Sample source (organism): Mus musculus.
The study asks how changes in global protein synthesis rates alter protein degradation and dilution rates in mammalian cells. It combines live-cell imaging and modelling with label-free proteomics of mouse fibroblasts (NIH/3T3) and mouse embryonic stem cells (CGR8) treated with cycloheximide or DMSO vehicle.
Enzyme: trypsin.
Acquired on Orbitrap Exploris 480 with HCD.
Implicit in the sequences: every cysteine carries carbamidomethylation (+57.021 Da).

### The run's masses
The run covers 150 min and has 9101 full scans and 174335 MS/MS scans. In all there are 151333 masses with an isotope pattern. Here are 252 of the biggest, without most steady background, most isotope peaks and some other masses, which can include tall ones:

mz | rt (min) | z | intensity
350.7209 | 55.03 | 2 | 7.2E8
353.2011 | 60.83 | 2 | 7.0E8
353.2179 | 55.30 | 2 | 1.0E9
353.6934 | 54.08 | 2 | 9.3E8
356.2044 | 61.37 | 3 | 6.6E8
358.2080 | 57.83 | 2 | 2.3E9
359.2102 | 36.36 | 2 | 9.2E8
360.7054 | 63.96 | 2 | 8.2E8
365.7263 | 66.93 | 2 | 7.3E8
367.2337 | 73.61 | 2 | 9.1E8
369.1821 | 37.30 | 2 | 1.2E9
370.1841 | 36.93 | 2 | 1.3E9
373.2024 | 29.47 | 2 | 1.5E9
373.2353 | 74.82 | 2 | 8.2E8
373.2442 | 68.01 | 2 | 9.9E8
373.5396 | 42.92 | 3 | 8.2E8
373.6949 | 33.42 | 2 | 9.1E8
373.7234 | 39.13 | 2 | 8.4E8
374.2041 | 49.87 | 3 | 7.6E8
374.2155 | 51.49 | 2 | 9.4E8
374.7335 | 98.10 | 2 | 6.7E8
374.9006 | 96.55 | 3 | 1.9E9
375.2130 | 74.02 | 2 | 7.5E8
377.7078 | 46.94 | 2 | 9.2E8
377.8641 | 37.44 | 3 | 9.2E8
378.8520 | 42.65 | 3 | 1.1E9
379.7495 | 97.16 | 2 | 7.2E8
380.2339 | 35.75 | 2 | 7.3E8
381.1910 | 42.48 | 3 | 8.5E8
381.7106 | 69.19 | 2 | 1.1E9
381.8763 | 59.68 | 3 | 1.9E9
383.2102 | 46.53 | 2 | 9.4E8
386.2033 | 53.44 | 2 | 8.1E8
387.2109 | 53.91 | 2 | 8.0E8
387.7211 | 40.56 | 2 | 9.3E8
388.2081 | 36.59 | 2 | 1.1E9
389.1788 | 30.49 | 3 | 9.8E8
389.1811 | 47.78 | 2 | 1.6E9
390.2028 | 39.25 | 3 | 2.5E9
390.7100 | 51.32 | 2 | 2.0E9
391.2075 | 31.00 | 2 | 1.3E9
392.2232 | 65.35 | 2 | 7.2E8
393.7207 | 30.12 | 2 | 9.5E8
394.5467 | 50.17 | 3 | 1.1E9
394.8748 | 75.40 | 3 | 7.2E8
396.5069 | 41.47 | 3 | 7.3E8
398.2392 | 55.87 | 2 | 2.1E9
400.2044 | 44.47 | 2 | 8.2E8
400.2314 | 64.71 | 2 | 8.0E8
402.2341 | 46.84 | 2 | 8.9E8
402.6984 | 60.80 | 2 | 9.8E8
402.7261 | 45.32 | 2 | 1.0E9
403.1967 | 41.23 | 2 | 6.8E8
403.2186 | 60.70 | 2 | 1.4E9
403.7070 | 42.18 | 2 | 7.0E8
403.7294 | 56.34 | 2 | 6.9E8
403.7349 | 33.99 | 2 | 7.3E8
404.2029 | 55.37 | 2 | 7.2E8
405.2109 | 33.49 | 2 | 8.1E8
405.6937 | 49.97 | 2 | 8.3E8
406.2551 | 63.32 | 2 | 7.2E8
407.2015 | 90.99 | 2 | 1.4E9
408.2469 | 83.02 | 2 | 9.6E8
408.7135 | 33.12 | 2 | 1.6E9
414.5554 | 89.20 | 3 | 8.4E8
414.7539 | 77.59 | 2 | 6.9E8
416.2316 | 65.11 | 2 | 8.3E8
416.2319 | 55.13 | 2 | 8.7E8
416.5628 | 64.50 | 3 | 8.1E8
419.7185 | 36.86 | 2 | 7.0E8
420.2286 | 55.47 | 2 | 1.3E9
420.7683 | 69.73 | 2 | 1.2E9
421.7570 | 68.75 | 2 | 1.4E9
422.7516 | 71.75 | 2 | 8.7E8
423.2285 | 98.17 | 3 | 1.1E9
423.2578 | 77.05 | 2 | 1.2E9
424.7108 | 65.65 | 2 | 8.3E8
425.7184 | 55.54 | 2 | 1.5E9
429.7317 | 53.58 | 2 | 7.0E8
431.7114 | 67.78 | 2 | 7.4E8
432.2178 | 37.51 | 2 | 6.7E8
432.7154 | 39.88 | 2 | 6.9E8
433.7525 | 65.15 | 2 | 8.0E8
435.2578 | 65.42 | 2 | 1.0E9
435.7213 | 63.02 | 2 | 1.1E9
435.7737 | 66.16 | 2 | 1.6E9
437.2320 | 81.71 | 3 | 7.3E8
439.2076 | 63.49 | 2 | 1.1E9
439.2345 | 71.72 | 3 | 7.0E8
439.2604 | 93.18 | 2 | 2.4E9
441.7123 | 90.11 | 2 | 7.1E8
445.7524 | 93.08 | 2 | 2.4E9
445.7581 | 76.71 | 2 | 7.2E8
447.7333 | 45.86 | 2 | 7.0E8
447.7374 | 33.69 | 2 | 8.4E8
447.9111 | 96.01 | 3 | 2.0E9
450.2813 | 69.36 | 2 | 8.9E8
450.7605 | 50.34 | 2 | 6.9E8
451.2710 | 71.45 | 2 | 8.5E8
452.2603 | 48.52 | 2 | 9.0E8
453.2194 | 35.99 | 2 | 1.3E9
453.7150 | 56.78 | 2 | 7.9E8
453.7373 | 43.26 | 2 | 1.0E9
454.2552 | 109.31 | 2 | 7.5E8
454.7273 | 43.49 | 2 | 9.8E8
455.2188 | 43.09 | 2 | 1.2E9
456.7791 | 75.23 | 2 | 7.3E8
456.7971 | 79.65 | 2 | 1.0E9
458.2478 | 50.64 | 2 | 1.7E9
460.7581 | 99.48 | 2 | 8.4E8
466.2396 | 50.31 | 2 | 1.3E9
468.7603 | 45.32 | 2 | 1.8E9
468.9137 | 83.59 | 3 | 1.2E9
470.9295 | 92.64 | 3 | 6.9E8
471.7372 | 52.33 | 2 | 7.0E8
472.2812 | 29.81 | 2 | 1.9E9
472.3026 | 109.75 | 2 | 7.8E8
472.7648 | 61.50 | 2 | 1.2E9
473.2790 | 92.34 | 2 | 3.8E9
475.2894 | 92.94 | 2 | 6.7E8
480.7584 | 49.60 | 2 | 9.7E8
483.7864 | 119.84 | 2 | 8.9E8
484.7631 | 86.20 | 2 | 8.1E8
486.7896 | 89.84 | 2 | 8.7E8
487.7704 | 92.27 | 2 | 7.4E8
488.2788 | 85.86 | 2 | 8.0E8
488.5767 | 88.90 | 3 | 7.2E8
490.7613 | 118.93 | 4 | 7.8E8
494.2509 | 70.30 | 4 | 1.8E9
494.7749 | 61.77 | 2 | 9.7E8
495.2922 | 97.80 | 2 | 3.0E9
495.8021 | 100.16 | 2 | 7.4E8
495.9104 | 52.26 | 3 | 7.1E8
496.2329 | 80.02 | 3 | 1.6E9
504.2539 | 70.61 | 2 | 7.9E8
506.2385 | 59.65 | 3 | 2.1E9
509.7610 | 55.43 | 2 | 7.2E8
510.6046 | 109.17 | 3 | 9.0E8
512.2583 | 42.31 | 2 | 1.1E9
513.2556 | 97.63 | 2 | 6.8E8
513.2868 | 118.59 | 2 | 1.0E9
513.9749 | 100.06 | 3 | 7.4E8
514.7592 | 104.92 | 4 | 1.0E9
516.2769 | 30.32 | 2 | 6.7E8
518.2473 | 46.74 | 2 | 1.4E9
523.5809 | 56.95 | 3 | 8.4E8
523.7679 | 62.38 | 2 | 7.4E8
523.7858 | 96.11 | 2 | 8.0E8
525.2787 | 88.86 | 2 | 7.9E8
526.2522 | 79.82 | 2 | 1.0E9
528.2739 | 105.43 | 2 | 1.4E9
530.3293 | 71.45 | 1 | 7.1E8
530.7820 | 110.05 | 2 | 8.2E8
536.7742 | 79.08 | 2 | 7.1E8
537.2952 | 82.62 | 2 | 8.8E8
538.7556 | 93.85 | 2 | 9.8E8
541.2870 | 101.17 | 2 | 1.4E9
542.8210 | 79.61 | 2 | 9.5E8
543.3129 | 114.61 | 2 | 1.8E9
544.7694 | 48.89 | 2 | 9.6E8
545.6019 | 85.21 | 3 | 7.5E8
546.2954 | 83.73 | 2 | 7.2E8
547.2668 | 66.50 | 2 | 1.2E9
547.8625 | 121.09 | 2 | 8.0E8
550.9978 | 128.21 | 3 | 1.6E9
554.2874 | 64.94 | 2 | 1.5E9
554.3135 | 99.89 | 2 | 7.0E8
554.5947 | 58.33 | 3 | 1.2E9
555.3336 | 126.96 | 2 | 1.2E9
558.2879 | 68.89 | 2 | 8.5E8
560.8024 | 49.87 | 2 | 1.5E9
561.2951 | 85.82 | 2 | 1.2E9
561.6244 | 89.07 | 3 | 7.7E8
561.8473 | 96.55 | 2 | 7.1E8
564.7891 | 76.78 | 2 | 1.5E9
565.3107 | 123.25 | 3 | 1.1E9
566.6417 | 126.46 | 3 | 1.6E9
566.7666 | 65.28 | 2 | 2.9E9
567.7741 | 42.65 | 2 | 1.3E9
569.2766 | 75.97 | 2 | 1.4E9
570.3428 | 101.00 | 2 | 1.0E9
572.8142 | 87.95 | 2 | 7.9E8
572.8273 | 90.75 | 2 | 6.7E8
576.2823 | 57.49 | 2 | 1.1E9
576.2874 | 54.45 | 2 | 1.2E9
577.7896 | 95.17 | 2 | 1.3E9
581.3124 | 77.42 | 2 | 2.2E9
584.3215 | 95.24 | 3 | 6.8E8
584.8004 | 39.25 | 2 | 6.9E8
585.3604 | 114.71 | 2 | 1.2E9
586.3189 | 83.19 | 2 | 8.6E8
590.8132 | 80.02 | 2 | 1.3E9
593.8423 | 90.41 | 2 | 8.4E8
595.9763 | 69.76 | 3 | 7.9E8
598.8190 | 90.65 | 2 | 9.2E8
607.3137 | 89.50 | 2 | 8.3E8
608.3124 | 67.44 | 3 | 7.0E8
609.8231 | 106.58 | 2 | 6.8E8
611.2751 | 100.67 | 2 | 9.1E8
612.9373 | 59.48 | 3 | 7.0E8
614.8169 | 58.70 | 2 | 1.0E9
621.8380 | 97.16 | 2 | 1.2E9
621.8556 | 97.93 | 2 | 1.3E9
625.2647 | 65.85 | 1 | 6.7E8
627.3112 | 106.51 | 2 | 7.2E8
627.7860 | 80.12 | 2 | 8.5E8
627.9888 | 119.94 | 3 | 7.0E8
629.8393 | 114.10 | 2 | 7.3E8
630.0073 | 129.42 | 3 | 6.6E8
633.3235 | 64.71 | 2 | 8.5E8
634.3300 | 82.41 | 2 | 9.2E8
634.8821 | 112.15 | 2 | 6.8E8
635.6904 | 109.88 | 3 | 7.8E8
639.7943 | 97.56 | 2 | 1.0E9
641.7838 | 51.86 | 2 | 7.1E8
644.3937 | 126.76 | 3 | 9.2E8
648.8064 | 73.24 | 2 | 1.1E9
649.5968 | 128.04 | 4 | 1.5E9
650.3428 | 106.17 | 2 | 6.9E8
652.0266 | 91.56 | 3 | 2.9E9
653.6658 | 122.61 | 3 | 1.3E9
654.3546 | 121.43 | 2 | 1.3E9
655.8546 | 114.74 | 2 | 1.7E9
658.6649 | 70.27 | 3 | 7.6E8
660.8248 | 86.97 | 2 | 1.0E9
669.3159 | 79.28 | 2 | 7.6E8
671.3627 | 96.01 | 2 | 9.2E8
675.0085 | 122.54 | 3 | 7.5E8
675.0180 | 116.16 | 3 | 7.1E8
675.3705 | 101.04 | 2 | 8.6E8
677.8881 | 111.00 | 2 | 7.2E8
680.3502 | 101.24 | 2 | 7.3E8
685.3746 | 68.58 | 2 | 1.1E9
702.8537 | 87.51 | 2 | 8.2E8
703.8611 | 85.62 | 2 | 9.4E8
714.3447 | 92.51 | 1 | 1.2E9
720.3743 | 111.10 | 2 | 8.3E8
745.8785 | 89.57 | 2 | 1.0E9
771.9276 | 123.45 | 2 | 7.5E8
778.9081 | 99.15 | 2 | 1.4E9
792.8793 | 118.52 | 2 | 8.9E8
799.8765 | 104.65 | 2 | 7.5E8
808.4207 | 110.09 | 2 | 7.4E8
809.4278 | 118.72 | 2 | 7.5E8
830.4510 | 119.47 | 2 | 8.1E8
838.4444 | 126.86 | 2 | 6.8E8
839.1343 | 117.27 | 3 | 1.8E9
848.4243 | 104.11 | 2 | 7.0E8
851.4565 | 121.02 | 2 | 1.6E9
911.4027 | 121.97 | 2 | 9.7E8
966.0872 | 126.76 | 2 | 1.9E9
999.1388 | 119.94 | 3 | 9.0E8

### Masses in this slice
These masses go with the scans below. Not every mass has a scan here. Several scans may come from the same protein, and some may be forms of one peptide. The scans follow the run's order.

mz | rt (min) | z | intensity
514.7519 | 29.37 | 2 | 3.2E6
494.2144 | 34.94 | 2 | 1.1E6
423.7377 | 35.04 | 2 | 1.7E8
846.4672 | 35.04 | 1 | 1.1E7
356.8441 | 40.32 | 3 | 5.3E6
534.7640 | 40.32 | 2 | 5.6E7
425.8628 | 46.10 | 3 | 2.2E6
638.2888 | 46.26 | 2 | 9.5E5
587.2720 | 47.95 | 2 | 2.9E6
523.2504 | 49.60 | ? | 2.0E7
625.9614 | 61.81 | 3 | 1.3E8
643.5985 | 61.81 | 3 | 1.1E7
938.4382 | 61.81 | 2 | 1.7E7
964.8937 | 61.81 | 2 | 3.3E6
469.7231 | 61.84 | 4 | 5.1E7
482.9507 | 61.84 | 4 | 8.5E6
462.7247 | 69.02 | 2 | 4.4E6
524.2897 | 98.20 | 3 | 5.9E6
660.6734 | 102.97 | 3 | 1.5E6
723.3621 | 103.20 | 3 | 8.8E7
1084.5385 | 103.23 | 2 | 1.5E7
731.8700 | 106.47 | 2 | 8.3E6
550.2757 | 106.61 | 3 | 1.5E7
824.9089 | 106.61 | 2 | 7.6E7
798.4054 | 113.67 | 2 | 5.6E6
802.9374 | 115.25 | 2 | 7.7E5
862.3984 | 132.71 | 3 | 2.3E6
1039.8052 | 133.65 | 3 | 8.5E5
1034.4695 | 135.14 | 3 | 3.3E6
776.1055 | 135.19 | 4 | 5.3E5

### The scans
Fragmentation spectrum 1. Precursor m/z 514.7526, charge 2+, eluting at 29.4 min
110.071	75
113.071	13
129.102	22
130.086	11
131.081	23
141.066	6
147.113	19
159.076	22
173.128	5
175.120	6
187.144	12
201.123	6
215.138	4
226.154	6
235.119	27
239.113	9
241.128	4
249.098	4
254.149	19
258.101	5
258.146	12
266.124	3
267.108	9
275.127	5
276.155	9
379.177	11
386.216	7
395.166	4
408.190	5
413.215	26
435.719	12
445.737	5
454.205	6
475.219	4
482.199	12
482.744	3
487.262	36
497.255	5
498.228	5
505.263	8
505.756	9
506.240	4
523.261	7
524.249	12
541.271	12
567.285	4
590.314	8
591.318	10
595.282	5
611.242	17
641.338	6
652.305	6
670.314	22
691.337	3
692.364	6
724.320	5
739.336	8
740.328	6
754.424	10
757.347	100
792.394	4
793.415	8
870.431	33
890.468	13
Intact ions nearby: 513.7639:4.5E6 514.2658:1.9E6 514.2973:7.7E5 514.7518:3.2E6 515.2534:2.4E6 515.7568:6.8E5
Candidate peptides:
1) GTLSEQHEK (prob. 99%)
From: Protein bicaudal D homolog 2 (Bicd2, Q921C5)
Peak assignments:
- y1, 147.113
- y2, 276.155
- y3, 413.215
- y4, 541.271
- y5, 670.314
- y6, 757.347
- y6²⁺, 379.177
- y7, 870.431
- y7²⁺, 435.719
- b2, 159.076
- y1-H2O, 129.102
- y1-NH3, 130.086
- y2-H2O, 258.146
- y4-H2O, 523.261
- y4-NH3, 524.249
- y5-H2O, 652.305
- y6-H2O, 739.336
- y6-NH3, 740.328
- b2-H2O, 141.066
- b3-H2O, 254.149
- a2, 131.081
- precursor-NH3²⁺, 506.240
- int. LS-CO, 173.128
- int. TL-CO, 187.144
- int. LS, 201.123
- int. TL, 215.138
- int. HE-CO, 239.113
- int. HE-H2O, 249.098
- int. QH, 266.124
- int. HE, 267.108
- int. EQH, 395.166
- int. SEQH, 482.199
- Imm-H, 110.071

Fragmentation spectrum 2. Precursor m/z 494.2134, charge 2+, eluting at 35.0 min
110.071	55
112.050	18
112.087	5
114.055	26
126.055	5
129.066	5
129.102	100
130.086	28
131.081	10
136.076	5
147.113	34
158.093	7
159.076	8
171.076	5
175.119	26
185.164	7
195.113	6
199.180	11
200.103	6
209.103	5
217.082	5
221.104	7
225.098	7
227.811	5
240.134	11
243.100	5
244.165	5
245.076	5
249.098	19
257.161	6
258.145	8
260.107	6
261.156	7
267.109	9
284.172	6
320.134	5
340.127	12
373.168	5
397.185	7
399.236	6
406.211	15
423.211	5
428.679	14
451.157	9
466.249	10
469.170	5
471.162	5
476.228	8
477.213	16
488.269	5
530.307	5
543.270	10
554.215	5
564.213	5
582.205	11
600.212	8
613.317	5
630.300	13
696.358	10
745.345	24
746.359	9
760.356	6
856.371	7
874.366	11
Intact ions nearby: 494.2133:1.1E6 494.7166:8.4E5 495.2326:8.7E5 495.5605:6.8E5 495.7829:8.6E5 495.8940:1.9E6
Candidate peptides:
1) (+42.01)-AEDSHMQK (prob. 99%)
From: Pleckstrin homology-like domain family B member 2 (Phldb2, Q8K1N2)
Peak assignments:
- y1, 147.113
- y3, 406.211
- y4, 543.270
- y5, 630.300
- y6²⁺, 373.168
- y7, 874.366
- b1, 114.055
- b2, 243.100
- y1-H2O, 129.102
- y1-NH3, 130.086
- y2-H2O, 257.161
- y2-NH3, 258.145
- y7-H2O²⁺, 428.679
- int. DSH, 340.127
- int. EDSH, 469.170
- int. DSHM, 471.162
- Imm-H, 110.071

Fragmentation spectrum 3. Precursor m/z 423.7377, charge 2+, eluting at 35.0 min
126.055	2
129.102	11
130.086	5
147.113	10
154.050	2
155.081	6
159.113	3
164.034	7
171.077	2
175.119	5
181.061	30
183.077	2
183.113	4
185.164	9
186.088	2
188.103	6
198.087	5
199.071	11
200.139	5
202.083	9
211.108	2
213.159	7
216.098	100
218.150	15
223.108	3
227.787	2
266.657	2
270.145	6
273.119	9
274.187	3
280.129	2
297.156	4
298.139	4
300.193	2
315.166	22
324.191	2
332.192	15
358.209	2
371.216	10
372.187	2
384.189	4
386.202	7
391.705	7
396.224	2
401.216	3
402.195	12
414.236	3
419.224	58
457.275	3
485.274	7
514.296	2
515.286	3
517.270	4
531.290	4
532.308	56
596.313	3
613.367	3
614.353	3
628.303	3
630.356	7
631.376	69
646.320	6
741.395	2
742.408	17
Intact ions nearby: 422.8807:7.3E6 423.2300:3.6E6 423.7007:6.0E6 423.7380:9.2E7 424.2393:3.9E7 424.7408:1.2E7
Candidate peptides:
1) SQVISNAK (prob. 99%)
From: Heat shock 70 kDa protein 4 (Hspa4, Q61316)
Peak assignments:
- y1, 147.113
- y2, 218.150
- y3, 332.192
- y4, 419.224
- y5, 532.308
- y5²⁺, 266.657
- y6, 631.376
- b2, 216.098
- b3, 315.166
- b5, 515.286
- y1-H2O, 129.102
- y1-NH3, 130.086
- y2-H2O, 200.139
- y4-H2O, 401.216
- y4-NH3, 402.195
- y5-H2O, 514.296
- y6-H2O, 613.367
- y6-NH3, 614.353
- y7-NH3, 742.408
- y7-H2O²⁺, 371.216
- b2-H2O, 198.087
- b2-NH3, 199.071
- b3-H2O, 297.156
- b3-NH3, 298.139
- a2, 188.103
- int. VI-CO, 185.164
- int. NA, 186.088
- int. SN, 202.083
- int. VI, 213.159
- int. SNA, 273.119
- int. VIS, 300.193
- int. ISNA, 386.202
- int. VISN, 414.236

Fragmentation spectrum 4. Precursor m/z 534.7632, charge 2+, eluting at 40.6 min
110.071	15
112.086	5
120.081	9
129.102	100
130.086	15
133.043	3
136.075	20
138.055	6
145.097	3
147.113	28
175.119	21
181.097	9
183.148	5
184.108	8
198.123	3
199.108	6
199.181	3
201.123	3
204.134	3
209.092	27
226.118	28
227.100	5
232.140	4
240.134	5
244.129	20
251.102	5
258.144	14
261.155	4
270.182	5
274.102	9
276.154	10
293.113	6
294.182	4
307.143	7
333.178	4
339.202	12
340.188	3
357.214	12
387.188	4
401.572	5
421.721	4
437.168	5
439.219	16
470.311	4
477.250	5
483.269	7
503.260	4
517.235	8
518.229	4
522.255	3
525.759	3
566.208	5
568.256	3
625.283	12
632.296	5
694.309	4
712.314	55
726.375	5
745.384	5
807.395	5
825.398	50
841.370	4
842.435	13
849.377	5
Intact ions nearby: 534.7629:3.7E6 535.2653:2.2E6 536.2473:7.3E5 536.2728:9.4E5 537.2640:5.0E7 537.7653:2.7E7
Candidate peptides:
1) DKLSGEYEK (prob. 99%)
From: Heat shock 70 kDa protein 4 (Hspa4, Q61316)
Peak assignments:
- y1, 147.113
- y2, 276.154
- y3, 439.219
- y4, 568.256
- y5, 625.283
- y6, 712.314
- y7, 825.398
- y8²⁺, 477.250
- b2, 244.129
- b3, 357.214
- y1-H2O, 129.102
- y1-NH3, 130.086
- y2-H2O, 258.144
- y6-H2O, 694.309
- y7-H2O, 807.395
- b2-H2O, 226.118
- b2-NH3, 227.100
- b3-H2O, 339.202
- b3-NH3, 340.188
- b6-NH3²⁺, 307.143
- precursor-H2O²⁺, 525.759
- int. LS, 201.123
- int. SGE, 274.102
- int. EY, 293.113
- int. LSGE, 387.188
- int. SGEY, 437.168
- Imm-Y, 136.075

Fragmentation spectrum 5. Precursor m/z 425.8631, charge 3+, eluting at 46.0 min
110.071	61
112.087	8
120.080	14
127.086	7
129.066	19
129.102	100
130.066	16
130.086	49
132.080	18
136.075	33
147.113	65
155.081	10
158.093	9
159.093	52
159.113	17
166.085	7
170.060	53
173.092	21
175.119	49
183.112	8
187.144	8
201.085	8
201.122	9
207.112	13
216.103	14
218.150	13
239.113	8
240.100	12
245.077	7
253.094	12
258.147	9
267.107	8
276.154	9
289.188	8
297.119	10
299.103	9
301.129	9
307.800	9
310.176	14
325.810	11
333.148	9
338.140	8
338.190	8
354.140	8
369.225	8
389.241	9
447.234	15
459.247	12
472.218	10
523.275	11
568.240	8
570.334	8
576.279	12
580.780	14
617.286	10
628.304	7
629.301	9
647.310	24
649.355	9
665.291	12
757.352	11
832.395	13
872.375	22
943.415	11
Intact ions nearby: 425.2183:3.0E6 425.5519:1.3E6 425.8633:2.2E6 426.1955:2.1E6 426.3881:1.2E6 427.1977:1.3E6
Candidate peptides:
1) WEQGGAAEHYK (prob. 99%)
From: a variant or close relative of H-2 class I histocompatibility antigen, D-B alpha chain (H2-D1, P01899)
Peak assignments:
- y1, 147.113
- y2, 310.176
- y3, 447.234
- y4, 576.279
- y5, 647.310
- y8, 832.395
- y1-H2O, 129.102
- y1-NH3, 130.086
- y5-H2O, 629.301
- y9-NH3²⁺, 472.218
- Imm-H, 110.071
- Imm-Y, 136.075
- Imm-W, 159.093

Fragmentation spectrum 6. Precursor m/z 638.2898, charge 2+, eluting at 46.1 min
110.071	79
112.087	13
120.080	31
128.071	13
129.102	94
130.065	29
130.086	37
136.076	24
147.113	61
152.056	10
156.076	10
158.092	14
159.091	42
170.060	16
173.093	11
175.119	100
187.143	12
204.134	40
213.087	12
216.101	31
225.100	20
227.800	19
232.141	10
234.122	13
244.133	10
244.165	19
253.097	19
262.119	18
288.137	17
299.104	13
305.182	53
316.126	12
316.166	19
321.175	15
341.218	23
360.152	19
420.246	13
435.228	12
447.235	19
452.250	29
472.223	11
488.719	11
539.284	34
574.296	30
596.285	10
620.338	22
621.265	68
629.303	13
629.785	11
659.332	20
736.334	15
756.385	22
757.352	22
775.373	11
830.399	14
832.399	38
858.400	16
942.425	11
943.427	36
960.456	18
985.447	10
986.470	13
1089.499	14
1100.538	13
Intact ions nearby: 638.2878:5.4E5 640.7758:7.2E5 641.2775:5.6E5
The same neutral mass as scan 5, in a different charge state and at about the same time. The peaks in common include scan 5's y1, y3 and y8.
Candidate peptides:
1) WEQGGAAEHYK (prob. 99%)
From: a variant or close relative of H-2 class I histocompatibility antigen, D-B alpha chain (H2-D1, P01899)
Peak assignments:
- y1, 147.113
- y3, 447.235
- y7, 775.373
- y8, 832.399
- y9, 960.456
- y10, 1089.499
- b2, 316.126
- y1-H2O, 129.102
- y1-NH3, 130.086
- y5-H2O, 629.303
- y7-H2O, 757.352
- y9-NH3, 943.427
- y9-NH3²⁺, 472.223
- a2, 288.137
- precursor-NH3²⁺, 629.785
- Imm-H, 110.071
- Imm-Y, 136.076
- Imm-W, 159.091

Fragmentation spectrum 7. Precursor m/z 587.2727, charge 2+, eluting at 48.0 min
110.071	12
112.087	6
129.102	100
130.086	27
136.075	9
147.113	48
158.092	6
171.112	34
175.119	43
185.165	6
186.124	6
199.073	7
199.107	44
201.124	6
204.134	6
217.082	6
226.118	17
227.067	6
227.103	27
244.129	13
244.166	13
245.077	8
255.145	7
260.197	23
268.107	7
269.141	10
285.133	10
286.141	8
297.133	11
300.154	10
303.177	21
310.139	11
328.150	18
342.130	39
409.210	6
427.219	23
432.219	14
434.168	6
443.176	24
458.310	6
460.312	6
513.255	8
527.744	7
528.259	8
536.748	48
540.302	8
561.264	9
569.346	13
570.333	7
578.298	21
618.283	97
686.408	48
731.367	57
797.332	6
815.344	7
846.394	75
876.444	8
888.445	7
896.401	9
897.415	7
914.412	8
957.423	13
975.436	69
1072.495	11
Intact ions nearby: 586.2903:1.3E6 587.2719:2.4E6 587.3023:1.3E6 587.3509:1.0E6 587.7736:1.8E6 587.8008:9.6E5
Candidate peptides:
1) TPEDIGEEQR (prob. 99%)
From: Pleckstrin homology-like domain family B member 2 (Phldb2, Q8K1N2)
Peak assignments:
- y1, 175.119
- y2, 303.177
- y3, 432.219
- y4, 561.264
- y5, 618.283
- y6, 731.367
- y7, 846.394
- y8, 975.436
- y9, 1072.495
- y9²⁺, 536.748
- b2, 199.107
- b3, 328.150
- b4, 443.176
- y1-NH3, 158.092
- y8-H2O, 957.423
- y9-H2O²⁺, 527.744
- b3-H2O, 310.139
- a2, 171.112
- a3, 300.154
- int. PE, 227.103
- int. DIG, 286.141
- int. PED, 342.130
- Imm-R-NH3, 112.087
Another precursor seems to contribute: EDDKPETVIK [z=2] - y1 147.113, b2 245.077, y2 260.197, y4 460.312, y6 686.408, b7 815.344, b8 914.412

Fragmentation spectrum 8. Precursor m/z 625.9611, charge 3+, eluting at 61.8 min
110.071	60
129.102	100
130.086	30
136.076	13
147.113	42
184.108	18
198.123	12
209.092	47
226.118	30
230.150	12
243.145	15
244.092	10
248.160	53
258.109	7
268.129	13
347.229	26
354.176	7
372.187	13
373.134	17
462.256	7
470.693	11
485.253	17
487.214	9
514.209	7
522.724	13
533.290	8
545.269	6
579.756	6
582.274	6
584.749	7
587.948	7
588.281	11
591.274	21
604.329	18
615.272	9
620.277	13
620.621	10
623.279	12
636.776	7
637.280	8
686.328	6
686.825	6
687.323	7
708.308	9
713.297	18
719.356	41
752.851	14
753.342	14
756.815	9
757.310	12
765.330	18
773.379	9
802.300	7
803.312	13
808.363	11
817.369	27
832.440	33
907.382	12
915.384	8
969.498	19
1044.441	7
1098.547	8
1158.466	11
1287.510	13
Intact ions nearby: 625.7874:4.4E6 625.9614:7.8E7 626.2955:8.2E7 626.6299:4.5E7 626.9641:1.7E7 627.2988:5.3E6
Candidate peptides:
1) NKEDQYEHLDAADVTK (prob. 99%)
From: Heat shock 70 kDa protein 4 (Hspa4, Q61316)
Peak assignments:
- y1, 147.113
- y2, 248.160
- y3, 347.229
- y4, 462.256
- y5, 533.290
- y6, 604.329
- y7, 719.356
- y8, 832.440
- y9, 969.498
- y9²⁺, 485.253
- y10, 1098.547
- y13²⁺, 752.851
- y14²⁺, 817.369
- y15³⁺, 587.948
- b2, 243.145
- b3, 372.187
- b4, 487.214
- b5, 615.272
- b7, 907.382
- b8, 1044.441
- b8²⁺, 522.724
- b10²⁺, 636.776
- b13²⁺, 765.330
- y1-H2O, 129.102
- y1-NH3, 130.086
- y2-H2O, 230.150
- y12-H2O²⁺, 686.328
- y12-NH3²⁺, 686.825
- y14-H2O²⁺, 808.363
- b2-NH3, 226.118
- b3-H2O, 354.176
- b8-NH3²⁺, 514.209
- b13-NH3²⁺, 756.815
- int. DQ, 244.092
- int. DAA, 258.109
- int. EDQ, 373.134
- Imm-H, 110.071
- Imm-Y, 136.076
- y15³⁺ 13C, 588.281
- b10²⁺ 13C, 637.280
- y12-NH3²⁺ 13C, 687.323
- b13-NH3²⁺ 13C, 757.310

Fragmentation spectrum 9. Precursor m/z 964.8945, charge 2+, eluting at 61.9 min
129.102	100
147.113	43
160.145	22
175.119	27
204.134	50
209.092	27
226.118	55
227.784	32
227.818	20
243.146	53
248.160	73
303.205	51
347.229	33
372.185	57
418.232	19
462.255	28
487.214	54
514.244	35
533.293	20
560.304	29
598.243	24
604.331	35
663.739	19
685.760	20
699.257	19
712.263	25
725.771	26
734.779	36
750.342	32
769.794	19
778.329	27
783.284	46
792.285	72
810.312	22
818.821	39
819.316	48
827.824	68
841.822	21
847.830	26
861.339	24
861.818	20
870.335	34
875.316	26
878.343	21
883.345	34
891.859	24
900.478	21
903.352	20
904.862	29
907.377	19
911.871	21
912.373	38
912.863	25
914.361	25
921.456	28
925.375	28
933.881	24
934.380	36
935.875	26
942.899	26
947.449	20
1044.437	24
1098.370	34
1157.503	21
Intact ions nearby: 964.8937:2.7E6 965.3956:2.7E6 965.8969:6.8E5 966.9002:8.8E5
Compared with scan 8, the neutral mass is about 52.91 Da heavier. Shared peaks include that scan's b7, b8, y1, y2, y3, y4, y5 and y6.
Candidate peptides:
1) NKEDQYEHLDAADVTK with an iron(III) ion in place of three protons (+52.911 Da); the site is not settled (prob. 90%)
From: Heat shock 70 kDa protein 4 (Hspa4, Q61316)
Peak assignments:
- y1, 147.113
- y2, 248.160
- y3, 347.229
- y4, 462.255
- y5, 533.293
- y6, 604.331
- b2, 243.146
- b3, 372.185
- b4, 487.214
- b6, 778.329
- b7, 907.377
- b8, 1044.437
- y1-H2O, 129.102
- b2-NH3, 226.118
- b5-NH3, 598.243
- a6, 750.342

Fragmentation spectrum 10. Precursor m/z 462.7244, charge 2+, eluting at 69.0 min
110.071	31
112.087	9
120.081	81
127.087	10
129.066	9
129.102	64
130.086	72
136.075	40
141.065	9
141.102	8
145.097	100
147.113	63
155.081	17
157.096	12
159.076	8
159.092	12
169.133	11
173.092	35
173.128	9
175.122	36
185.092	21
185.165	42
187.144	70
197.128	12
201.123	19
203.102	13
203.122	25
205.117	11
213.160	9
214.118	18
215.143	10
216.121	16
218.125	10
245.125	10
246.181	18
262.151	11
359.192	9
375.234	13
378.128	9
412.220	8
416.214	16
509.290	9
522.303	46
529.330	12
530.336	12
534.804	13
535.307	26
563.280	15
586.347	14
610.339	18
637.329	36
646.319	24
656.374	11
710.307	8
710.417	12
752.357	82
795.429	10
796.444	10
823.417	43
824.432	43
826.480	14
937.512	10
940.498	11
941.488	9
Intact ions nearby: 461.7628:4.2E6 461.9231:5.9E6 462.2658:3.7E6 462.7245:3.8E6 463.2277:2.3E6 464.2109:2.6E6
Candidate peptides:
1) TADDFLSR (prob. 99%)
From: Cyclin-H (Ccnh, Q61458)
Peak assignments:
- y2, 262.151
- y3, 375.234
- y4, 522.303
- y5, 637.329
- y6, 752.357
- b2, 173.092
- y2-NH3, 245.125
- b2-H2O, 155.081
- a2, 145.097
- int. DDF, 378.128
- Imm-R-NH3, 112.087
- Imm-F, 120.081

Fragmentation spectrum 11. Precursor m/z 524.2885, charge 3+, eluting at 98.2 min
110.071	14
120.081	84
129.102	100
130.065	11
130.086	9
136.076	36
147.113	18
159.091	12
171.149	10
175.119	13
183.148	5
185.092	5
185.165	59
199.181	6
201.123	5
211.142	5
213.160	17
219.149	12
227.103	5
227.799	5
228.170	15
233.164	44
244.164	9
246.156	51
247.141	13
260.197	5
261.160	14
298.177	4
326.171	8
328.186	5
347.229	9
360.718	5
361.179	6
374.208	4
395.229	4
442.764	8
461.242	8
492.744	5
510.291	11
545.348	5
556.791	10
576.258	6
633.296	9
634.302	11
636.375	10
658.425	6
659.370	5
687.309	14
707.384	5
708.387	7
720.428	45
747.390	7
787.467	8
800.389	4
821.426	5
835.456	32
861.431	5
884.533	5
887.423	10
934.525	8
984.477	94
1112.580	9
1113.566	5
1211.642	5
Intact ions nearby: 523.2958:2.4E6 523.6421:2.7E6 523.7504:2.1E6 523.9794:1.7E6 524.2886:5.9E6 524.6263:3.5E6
Candidate peptides:
1) LFVVKPSLYYDAR (prob. 90%)
From: NADH dehydrogenase [ubiquinone] 1 beta subcomplex subunit 5, mitochondrial (Ndufb5, Q9CQH3)
Peak assignments:
- y1, 175.119
- y2, 246.156
- y3, 361.179
- y5, 687.309
- y6, 800.389
- y7, 887.423
- y8, 984.477
- y8²⁺, 492.744
- y9, 1112.580
- y9²⁺, 556.791
- y10, 1211.642
- b2, 261.160
- a2, 233.164
- int. PS, 185.092
- int. SL, 201.123
- int. VK, 228.170
- int. PSL, 298.177
- int. PSLY, 461.242
- Imm-F, 120.081
- Imm-Y, 136.076

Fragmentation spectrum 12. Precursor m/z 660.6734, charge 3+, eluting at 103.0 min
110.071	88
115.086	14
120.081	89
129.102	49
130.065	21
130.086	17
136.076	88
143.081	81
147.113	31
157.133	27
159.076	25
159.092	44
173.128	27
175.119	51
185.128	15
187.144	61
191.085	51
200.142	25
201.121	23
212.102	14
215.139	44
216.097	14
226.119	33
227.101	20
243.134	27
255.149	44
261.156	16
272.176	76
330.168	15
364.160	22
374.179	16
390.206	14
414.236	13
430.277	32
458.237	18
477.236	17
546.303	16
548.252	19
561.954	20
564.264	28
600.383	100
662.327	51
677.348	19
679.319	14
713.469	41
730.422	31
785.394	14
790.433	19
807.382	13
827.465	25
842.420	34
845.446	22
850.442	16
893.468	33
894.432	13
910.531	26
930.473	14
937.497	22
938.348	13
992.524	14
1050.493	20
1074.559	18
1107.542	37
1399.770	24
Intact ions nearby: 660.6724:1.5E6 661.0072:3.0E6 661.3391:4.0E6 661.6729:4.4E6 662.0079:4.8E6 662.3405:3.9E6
Candidate peptides:
1) LETILSLCAEYTKPEGR (prob. 90%)
From: Pleckstrin homology-like domain family B member 2 (Phldb2, Q8K1N2)
Peak assignments:
- y1, 175.119
- y4, 458.237
- y7, 850.442
- y11²⁺, 662.327
- b2, 243.134
- a2, 215.139
- Imm-Y, 136.076

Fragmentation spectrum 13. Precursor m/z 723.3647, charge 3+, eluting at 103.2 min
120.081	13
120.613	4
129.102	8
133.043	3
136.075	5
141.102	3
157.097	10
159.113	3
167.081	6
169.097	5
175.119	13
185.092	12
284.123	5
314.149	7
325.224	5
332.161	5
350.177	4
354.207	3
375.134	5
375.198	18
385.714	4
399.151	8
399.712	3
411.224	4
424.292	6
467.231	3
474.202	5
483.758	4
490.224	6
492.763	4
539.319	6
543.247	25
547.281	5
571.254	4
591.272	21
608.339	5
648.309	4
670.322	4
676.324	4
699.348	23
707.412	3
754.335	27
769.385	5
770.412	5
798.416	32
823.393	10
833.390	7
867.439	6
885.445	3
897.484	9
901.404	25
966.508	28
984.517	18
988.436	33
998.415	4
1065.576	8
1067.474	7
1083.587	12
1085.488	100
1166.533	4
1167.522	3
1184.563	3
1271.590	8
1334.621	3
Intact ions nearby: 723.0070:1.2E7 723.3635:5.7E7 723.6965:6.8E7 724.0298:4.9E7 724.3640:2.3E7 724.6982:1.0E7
Candidate peptides:
1) KPVVDCVVSVPSFYTDAER (prob. 90%)
From: Heat shock 70 kDa protein 4 (Hspa4, Q61316)
Peak assignments:
- y1, 175.119
- y3, 375.198
- y4, 490.224
- y5, 591.272
- y6, 754.335
- y7, 901.404
- y8, 988.436
- y9, 1085.488
- y9²⁺, 543.247
- y10, 1184.563
- y11, 1271.590
- b3, 325.224
- b4, 424.292
- b5, 539.319
- b6, 699.348
- b6²⁺, 350.177
- b7, 798.416
- b7²⁺, 399.712
- b8, 897.484
- b9, 984.517
- b9²⁺, 492.763
- b10, 1083.587
- y9-H2O, 1067.474
- y10-NH3, 1167.522
- b9-H2O, 966.508
- b9-H2O²⁺, 483.758
- b10-H2O, 1065.576
- int. PS-CO, 157.097
- int. PS-H2O, 167.081
- int. PS, 185.092
- int. PSF-H2O, 314.149
- int. PSF, 332.161
- int. VDC, 375.134
- int. PVVD, 411.224
- int. VVDC, 474.202
- int. PVVDC, 571.254
- int. PVVDCV, 670.322
- Imm-F, 120.081
- Imm-C(cam), 133.043
- Imm-Y, 136.075
Another precursor seems to contribute: GHPDLQGQPADDIFESIGDR [z=3] - y5 547.281, b6 648.309, y6 676.324, y7 823.393, b8 833.390, y10 1166.533, y12 1334.621

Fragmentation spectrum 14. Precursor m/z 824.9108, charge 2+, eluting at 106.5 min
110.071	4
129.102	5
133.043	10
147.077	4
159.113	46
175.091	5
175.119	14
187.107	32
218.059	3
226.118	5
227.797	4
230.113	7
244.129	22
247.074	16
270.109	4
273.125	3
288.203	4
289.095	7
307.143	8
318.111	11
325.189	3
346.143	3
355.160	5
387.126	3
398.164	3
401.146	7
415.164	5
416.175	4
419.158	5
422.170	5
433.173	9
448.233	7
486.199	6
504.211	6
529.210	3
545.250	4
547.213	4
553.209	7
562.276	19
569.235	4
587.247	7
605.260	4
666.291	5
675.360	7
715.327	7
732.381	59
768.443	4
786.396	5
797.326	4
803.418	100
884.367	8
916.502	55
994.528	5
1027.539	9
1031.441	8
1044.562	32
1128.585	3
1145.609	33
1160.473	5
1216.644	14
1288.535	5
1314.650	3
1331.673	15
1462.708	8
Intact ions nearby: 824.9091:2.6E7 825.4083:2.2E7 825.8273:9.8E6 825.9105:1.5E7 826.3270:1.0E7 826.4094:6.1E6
Candidate peptides:
1) SVMDATQIAGLNCLR (prob. 99%)
From: Heat shock 70 kDa protein 4 (Hspa4, Q61316)
Peak assignments:
- y1, 175.119
- y2, 288.203
- y3, 448.233
- y4, 562.276
- y5, 675.360
- y6, 732.381
- y7, 803.418
- y8, 916.502
- y9, 1044.562
- y10, 1145.609
- y11, 1216.644
- y12, 1331.673
- y13, 1462.708
- b2, 187.107
- b4, 433.173
- b5, 504.211
- b6, 605.260
- y4-NH3, 545.250
- y7-NH3, 786.396
- y9-NH3, 1027.539
- y10-NH3, 1128.585
- y12-NH3, 1314.650
- b4-H2O, 415.164
- b5-H2O, 486.199
- b6-H2O, 587.247
- a2, 159.113
- int. TQ, 230.113
- int. MD, 247.074
- int. MDA, 318.111
- int. VMD, 346.143
- int. DATQ, 416.175
- int. MDAT, 419.158
- Imm-C(cam), 133.043
Another precursor seems to contribute: MACGAEFSMLMDCK [z=2] - y2 307.143, y3 422.170, y4 553.209, y5 666.291, y7 884.367, y8 1031.441, y9 1160.473, y11 1288.535

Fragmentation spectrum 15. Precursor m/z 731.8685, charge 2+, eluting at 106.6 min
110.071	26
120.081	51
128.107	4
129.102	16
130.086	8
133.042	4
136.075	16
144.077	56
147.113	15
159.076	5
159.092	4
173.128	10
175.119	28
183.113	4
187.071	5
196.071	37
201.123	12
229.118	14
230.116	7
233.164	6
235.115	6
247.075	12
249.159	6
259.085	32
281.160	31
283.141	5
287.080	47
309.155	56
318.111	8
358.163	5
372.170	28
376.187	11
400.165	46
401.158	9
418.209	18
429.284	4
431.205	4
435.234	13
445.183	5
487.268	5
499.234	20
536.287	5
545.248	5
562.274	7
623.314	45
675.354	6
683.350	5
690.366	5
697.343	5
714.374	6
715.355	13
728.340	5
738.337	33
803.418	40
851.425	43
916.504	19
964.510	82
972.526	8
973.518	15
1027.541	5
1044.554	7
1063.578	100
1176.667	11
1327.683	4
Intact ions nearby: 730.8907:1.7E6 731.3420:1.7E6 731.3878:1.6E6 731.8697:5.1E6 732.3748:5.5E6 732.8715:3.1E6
Relative to scan 14, the neutral mass is about 186.08 Da lighter. Shared peaks include that scan's y1, y4, y5, y7, y8 and y9.
Candidate peptides:
1) MDATQIAGLNCLR (prob. 90%)
From: Heat shock 70 kDa protein 4 (Hspa4, Q61316)
Peak assignments:
- y1, 175.119
- y4, 562.274
- y5, 675.354
- y7, 803.418
- y8, 916.504
- y9, 1044.554
- b2, 247.075
- b3, 318.111
- y3-NH3, 431.205
- y4-NH3, 545.248
- y6-NH3, 715.355
- y9-NH3, 1027.541
- Imm-C(cam), 133.042

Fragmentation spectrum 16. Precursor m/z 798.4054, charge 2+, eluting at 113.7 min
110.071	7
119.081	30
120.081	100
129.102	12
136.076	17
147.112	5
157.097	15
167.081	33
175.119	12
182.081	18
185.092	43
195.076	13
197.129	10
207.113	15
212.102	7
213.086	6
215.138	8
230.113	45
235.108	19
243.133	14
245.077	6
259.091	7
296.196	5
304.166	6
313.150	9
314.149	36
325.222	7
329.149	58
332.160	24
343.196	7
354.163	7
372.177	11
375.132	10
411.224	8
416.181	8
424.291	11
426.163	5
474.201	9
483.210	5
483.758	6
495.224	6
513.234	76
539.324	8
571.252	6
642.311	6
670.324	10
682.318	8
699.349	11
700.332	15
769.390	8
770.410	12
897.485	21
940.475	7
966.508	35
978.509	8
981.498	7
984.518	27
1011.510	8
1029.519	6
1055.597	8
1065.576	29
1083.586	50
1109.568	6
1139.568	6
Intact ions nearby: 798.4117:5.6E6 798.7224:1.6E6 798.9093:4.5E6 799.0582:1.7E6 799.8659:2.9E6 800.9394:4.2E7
Compared with scan 13, this peptide measures about 572.28 Da lighter. The peaks in common include scan 13's b3, b4, b6, b8, b9 and b10.
Candidate peptides:
1) KPVVDCVVSVPSFY (prob. 99%)
From: Heat shock 70 kDa protein 4 (Hspa4, Q61316)
Peak assignments:
- y1, 182.081
- y2, 329.149
- y3, 416.181
- y4, 513.234
- b3, 325.222
- b4, 424.291
- b6, 699.349
- b8, 897.485
- b9, 984.518
- b10, 1083.586
- y4-H2O, 495.224
- b6-NH3, 682.318
- b9-H2O, 966.508
- b9-H2O²⁺, 483.758
- b10-H2O, 1065.576
- a10, 1055.597
- int. PS-CO, 157.097
- int. PS-H2O, 167.081
- int. PS, 185.092
- int. PV, 197.129
- int. SF-CO, 207.113
- int. SF, 235.108
- int. PVV, 296.196
- int. PSF-H2O, 314.149
- int. PSF, 332.160
- int. VDC, 375.132
- int. PVVD, 411.224
- int. VVDC, 474.201
- int. PVVDC, 571.252
- int. PVVDCV, 670.324
- Imm-F, 120.081
- Imm-Y, 136.076

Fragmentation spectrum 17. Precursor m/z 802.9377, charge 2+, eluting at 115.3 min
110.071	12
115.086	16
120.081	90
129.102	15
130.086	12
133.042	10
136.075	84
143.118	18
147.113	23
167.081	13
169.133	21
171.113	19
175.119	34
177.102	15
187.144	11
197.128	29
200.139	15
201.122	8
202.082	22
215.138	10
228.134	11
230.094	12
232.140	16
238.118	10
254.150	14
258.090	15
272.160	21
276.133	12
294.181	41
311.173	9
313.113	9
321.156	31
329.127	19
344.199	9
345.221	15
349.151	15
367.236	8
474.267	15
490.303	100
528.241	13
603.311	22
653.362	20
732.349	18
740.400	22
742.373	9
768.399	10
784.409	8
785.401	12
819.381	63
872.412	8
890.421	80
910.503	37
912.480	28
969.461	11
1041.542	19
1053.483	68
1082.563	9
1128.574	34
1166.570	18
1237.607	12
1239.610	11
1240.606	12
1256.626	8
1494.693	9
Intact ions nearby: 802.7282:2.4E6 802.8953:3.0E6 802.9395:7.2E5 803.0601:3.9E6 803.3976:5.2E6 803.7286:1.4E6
Candidate peptides:
1) VPVNLLNSPDFYVK (prob. 90%)
From: Dual specificity protein kinase TTK (Ttk, P35761)
Peak assignments:
- y1, 147.113
- y6, 768.399
- y8, 969.461
- y9, 1082.563
- b2, 197.128
- y1-H2O, 129.102
- y1-NH3, 130.086
- a2, 169.133
- int. PVN, 311.173
- Imm-F, 120.081
- Imm-Y, 136.075
Another precursor seems to contribute: SGGFQSMGLSYPVFK [z=2] - b3 202.082, y2 294.181, b4 349.151, y4 490.303, y5 653.362, y6 740.400, y8 910.503, y9 1041.542, y10 1128.574, y11 1256.626

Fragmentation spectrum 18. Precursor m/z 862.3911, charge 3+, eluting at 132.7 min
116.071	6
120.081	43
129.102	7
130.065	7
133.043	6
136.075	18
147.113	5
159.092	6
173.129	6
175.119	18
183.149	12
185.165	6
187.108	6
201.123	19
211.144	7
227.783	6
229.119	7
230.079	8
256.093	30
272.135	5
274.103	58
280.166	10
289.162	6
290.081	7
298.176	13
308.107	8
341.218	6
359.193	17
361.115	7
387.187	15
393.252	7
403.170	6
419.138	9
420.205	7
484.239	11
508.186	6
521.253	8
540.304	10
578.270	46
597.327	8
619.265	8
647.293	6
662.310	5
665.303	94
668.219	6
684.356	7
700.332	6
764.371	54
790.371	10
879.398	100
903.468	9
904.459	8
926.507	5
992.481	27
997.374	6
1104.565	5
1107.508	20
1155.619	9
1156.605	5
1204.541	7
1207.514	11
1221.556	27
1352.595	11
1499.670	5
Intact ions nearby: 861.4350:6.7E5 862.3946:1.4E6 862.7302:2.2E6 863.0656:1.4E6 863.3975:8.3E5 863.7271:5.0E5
Candidate peptides:
1) ASDLPLSIECFMNDIDVSGTMNR (prob. 99%)
From: Heat shock 70 kDa protein 4 (Hspa4, Q61316)
Peak assignments:
- y1, 175.119
- y2, 289.162
- y3, 420.205
- y4, 521.253
- y5, 578.270
- y6, 665.303
- y7, 764.371
- y8, 879.398
- y9, 992.481
- y10, 1107.508
- y11, 1221.556
- y12, 1352.595
- y13, 1499.670
- b3, 274.103
- b4, 387.187
- b5, 484.239
- b6, 597.327
- b7, 684.356
- y2-NH3, 272.135
- y3-NH3, 403.170
- y6-H2O, 647.293
- b3-H2O, 256.093
- a4, 359.193
- int. LS-CO, 173.129
- int. LP-CO, 183.149
- int. VS, 187.108
- int. LS, 201.123
- int. LP, 211.144
- int. DL, 229.119
- int. ND, 230.079
- int. PLS-H2O, 280.166
- int. EC, 290.081
- int. PLS, 298.176
- int. CF, 308.107
- int. MND, 361.115
- int. FMND, 508.186
- int. PLSIE, 540.304
- int. PLSIEC, 700.332
- Imm-F, 120.081
- Imm-C(cam), 133.043

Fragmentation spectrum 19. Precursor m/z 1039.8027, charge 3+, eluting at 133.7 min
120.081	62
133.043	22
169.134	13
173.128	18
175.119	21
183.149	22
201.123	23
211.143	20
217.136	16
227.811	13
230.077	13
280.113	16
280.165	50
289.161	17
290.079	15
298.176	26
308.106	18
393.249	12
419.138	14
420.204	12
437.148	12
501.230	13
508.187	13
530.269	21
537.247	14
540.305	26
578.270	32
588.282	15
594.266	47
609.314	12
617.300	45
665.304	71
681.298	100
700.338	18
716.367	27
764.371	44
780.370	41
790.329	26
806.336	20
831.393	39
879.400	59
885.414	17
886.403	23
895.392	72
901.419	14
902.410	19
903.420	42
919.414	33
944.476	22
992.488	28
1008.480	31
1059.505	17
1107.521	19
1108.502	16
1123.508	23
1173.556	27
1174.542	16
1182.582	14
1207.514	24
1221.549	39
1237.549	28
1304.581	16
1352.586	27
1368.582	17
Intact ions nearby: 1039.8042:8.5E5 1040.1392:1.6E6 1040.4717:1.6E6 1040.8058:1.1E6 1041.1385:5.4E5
Compared with scan 18, the neutral mass is about 532.23 Da heavier. Recurring here: scan 18's y3, y5, y6, y7, y8, y9, y10 and y11.
Candidate peptides:
1) LMSANASDLPLSIECFM(+15.99)NDIDVSGTMNR (prob. 75%)
2) LMSANASDLPLSIECFMNDIDVSGTM(+15.99)NR (prob. 25%)
Localization is not certain.
From: Heat shock 70 kDa protein 4 (Hspa4, Q61316)
Peak assignments (best match):
- y1, 175.119
- y2, 289.161
- y3, 420.204
- y5, 578.270
- y6, 665.304
- y7, 764.371
- y8, 879.400
- y9, 992.488
- y10, 1107.521
- y11, 1221.549
- y12, 1368.582
- b6, 588.282
- b8, 790.329
- b9, 903.420
- y12-CH4SO, 1304.581
- b9-H2O, 885.414
- b9-NH3, 886.403
- b12-H2O, 1182.582
- a2, 217.136
- int. PLS-H2O, 280.165
- int. PLS, 298.176
- int. ECF-H2O, 419.138
- int. ECF, 437.148
- int. PLSIE, 540.305
- int. PLSIEC, 700.338
- Imm-F, 120.081
- Imm-C(cam), 133.043

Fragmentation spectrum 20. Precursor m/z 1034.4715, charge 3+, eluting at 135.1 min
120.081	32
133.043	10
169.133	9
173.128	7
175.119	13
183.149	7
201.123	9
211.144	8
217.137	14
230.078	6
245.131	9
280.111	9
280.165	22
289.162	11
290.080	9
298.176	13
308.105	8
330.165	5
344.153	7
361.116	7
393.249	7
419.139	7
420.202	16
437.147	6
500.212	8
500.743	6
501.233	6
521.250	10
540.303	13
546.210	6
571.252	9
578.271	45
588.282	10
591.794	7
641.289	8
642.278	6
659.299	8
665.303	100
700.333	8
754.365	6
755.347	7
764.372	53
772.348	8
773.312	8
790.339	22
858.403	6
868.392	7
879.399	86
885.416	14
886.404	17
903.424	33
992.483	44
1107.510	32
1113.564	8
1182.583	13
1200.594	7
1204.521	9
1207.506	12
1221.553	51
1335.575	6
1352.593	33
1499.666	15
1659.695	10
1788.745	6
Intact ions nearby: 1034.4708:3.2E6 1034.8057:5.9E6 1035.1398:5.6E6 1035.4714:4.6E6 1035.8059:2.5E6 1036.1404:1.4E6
Relative to scan 18, the neutral mass is about 516.24 Da heavier. Recurring here: that scan's y6, y7, y8, y9, y10, y11, y12 and y13. Shifted by that mass: scan 18's b3 to 790.339 (b8 here), b4 to 903.424 (b9 here), b6 to 1113.564 (b11 here), b7 to 1200.594 (b12 here).
Candidate peptides:
1) LMSANASDLPLSIECFMNDIDVSGTMNR (prob. 99%)
From: Heat shock 70 kDa protein 4 (Hspa4, Q61316)
Peak assignments:
- y1, 175.119
- y2, 289.162
- y3, 420.202
- y4, 521.250
- y5, 578.271
- y6, 665.303
- y7, 764.372
- y8, 879.399
- y9, 992.483
- y10, 1107.510
- y11, 1221.553
- y12, 1352.593
- y13, 1499.666
- y14, 1659.695
- y15, 1788.745
- b2, 245.131
- b6, 588.282
- b8, 790.339
- b9, 903.424
- b11, 1113.564
- b12, 1200.594
- y11-NH3, 1204.521
- y12-NH3, 1335.575
- b6-NH3, 571.252
- b8-NH3, 773.312
- b9-H2O, 885.416
- b9-NH3, 886.404
- b12-H2O, 1182.583
- a2, 217.137
- int. LS-CO, 173.128
- int. LP-CO, 183.149
- int. LS, 201.123
- int. LP, 211.144
- int. ND, 230.078
- int. CF-CO, 280.111
- int. PLS-H2O, 280.165
- int. EC, 290.080
- int. PLS, 298.176
- int. CF, 308.105
- int. SIE, 330.165
- int. MND, 361.116
- int. ECF-H2O, 419.139
- int. ECF, 437.147
- int. PLSIE, 540.303
- int. PLSIEC, 700.333
- Imm-F, 120.081
- Imm-C(cam), 133.043

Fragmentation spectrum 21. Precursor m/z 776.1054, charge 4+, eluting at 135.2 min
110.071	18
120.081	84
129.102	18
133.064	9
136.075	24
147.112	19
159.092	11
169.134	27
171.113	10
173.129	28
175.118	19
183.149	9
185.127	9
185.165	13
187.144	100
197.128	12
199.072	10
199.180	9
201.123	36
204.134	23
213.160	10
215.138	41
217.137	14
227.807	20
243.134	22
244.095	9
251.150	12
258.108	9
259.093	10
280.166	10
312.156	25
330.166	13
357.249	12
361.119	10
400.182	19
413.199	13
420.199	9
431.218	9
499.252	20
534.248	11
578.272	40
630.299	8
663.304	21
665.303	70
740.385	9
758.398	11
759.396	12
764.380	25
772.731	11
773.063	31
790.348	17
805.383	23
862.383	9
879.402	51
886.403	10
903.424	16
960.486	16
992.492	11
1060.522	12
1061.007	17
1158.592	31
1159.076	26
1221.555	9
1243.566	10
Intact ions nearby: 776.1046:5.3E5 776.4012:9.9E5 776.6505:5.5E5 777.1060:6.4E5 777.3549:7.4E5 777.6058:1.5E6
The same neutral mass as scan 20, in a different charge state and at about the same time. The peaks in common include that scan's y1, y3, y5, y6, y7, y8, y9 and y11.
Candidate peptides:
1) LMSANASDLPLSIECFMNDIDVSGTMNR (prob. 90%)
From: Heat shock 70 kDa protein 4 (Hspa4, Q61316)
Peak assignments:
- y1, 175.118
- y3, 420.199
- y5, 578.272
- y6, 665.303
- y7, 764.380
- y8, 879.402
- y9, 992.492
- y11, 1221.555
- b8, 790.348
- b9, 903.424
- y8-NH3, 862.383
- b9-NH3, 886.403
- a2, 217.137
- int. SIE-H2O, 312.156
- int. SIE, 330.166
- int. MND, 361.119
- Imm-F, 120.081

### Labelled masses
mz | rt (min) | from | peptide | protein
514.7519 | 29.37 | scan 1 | GTLSEQHEK | Bicd2
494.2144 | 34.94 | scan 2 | (+42.01)-AEDSHMQK | Phldb2
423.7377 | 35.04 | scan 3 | SQVISNAK | Hspa4
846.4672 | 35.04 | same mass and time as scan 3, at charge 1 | SQVISNAK | Hspa4
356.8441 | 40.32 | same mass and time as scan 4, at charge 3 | DKLSGEYEK | Hspa4
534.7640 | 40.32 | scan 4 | DKLSGEYEK | Hspa4
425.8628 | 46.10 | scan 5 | WEQGGAAEHYK | a variant or close relative of H2-D1
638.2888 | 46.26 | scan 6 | WEQGGAAEHYK | a variant or close relative of H2-D1
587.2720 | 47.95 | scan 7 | TPEDIGEEQR | Phldb2
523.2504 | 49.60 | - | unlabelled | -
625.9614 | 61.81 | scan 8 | NKEDQYEHLDAADVTK | Hspa4
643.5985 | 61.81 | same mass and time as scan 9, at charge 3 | NKEDQYEHLDAADVTK + an iron(III) ion in place of three protons (+52.911 Da) (site open) | Hspa4
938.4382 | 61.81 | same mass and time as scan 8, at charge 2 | NKEDQYEHLDAADVTK | Hspa4
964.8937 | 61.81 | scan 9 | NKEDQYEHLDAADVTK plus an iron(III) ion in place of three protons (+52.911 Da), site not determined | Hspa4
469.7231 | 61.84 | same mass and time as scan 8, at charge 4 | NKEDQYEHLDAADVTK | Hspa4
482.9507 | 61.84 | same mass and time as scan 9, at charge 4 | NKEDQYEHLDAADVTK + an iron(III) ion in place of three protons (+52.911 Da) (site open) | Hspa4
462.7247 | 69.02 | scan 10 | TADDFLSR | Ccnh
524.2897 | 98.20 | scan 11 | LFVVKPSLYYDAR | Ndufb5
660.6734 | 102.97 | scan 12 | LETILSLCAEYTKPEGR | Phldb2
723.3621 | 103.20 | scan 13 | KPVVDCVVSVPSFYTDAER | Hspa4
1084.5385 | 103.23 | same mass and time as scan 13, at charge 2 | KPVVDCVVSVPSFYTDAER | Hspa4
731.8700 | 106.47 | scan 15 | MDATQIAGLNCLR | Hspa4
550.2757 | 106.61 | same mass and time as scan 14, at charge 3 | SVMDATQIAGLNCLR | Hspa4
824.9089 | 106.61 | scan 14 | SVMDATQIAGLNCLR | Hspa4
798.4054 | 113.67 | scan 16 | KPVVDCVVSVPSFY | Hspa4
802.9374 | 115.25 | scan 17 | VPVNLLNSPDFYVK | Ttk
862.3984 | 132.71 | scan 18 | ASDLPLSIECFMNDIDVSGTMNR | Hspa4
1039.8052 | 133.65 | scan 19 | LMSANASDLPLSIECFM(+15.99)NDIDVSGTMNR (site uncertain) | Hspa4
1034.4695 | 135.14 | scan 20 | LMSANASDLPLSIECFMNDIDVSGTMNR | Hspa4
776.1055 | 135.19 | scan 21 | LMSANASDLPLSIECFMNDIDVSGTMNR | Hspa4

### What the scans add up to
- Scans 2, 7 and 12: 3 peptides of Pleckstrin homology-like domain family B member 2 (Phldb2, Q8K1N2). These scans cover residues 2-9, 446-462 and 570-579 of its 1249 residues.
- Scans 3, 4, 8, 9, 13, 14, 15, 16, 18, 19, 20 and 21: 9 peptides of Heat shock 70 kDa protein 4 (Hspa4, Q61316). These scans cover residues 54-61, 135-153, 155-169, 276-303, 631-639 and 719-734 of its 841 residues.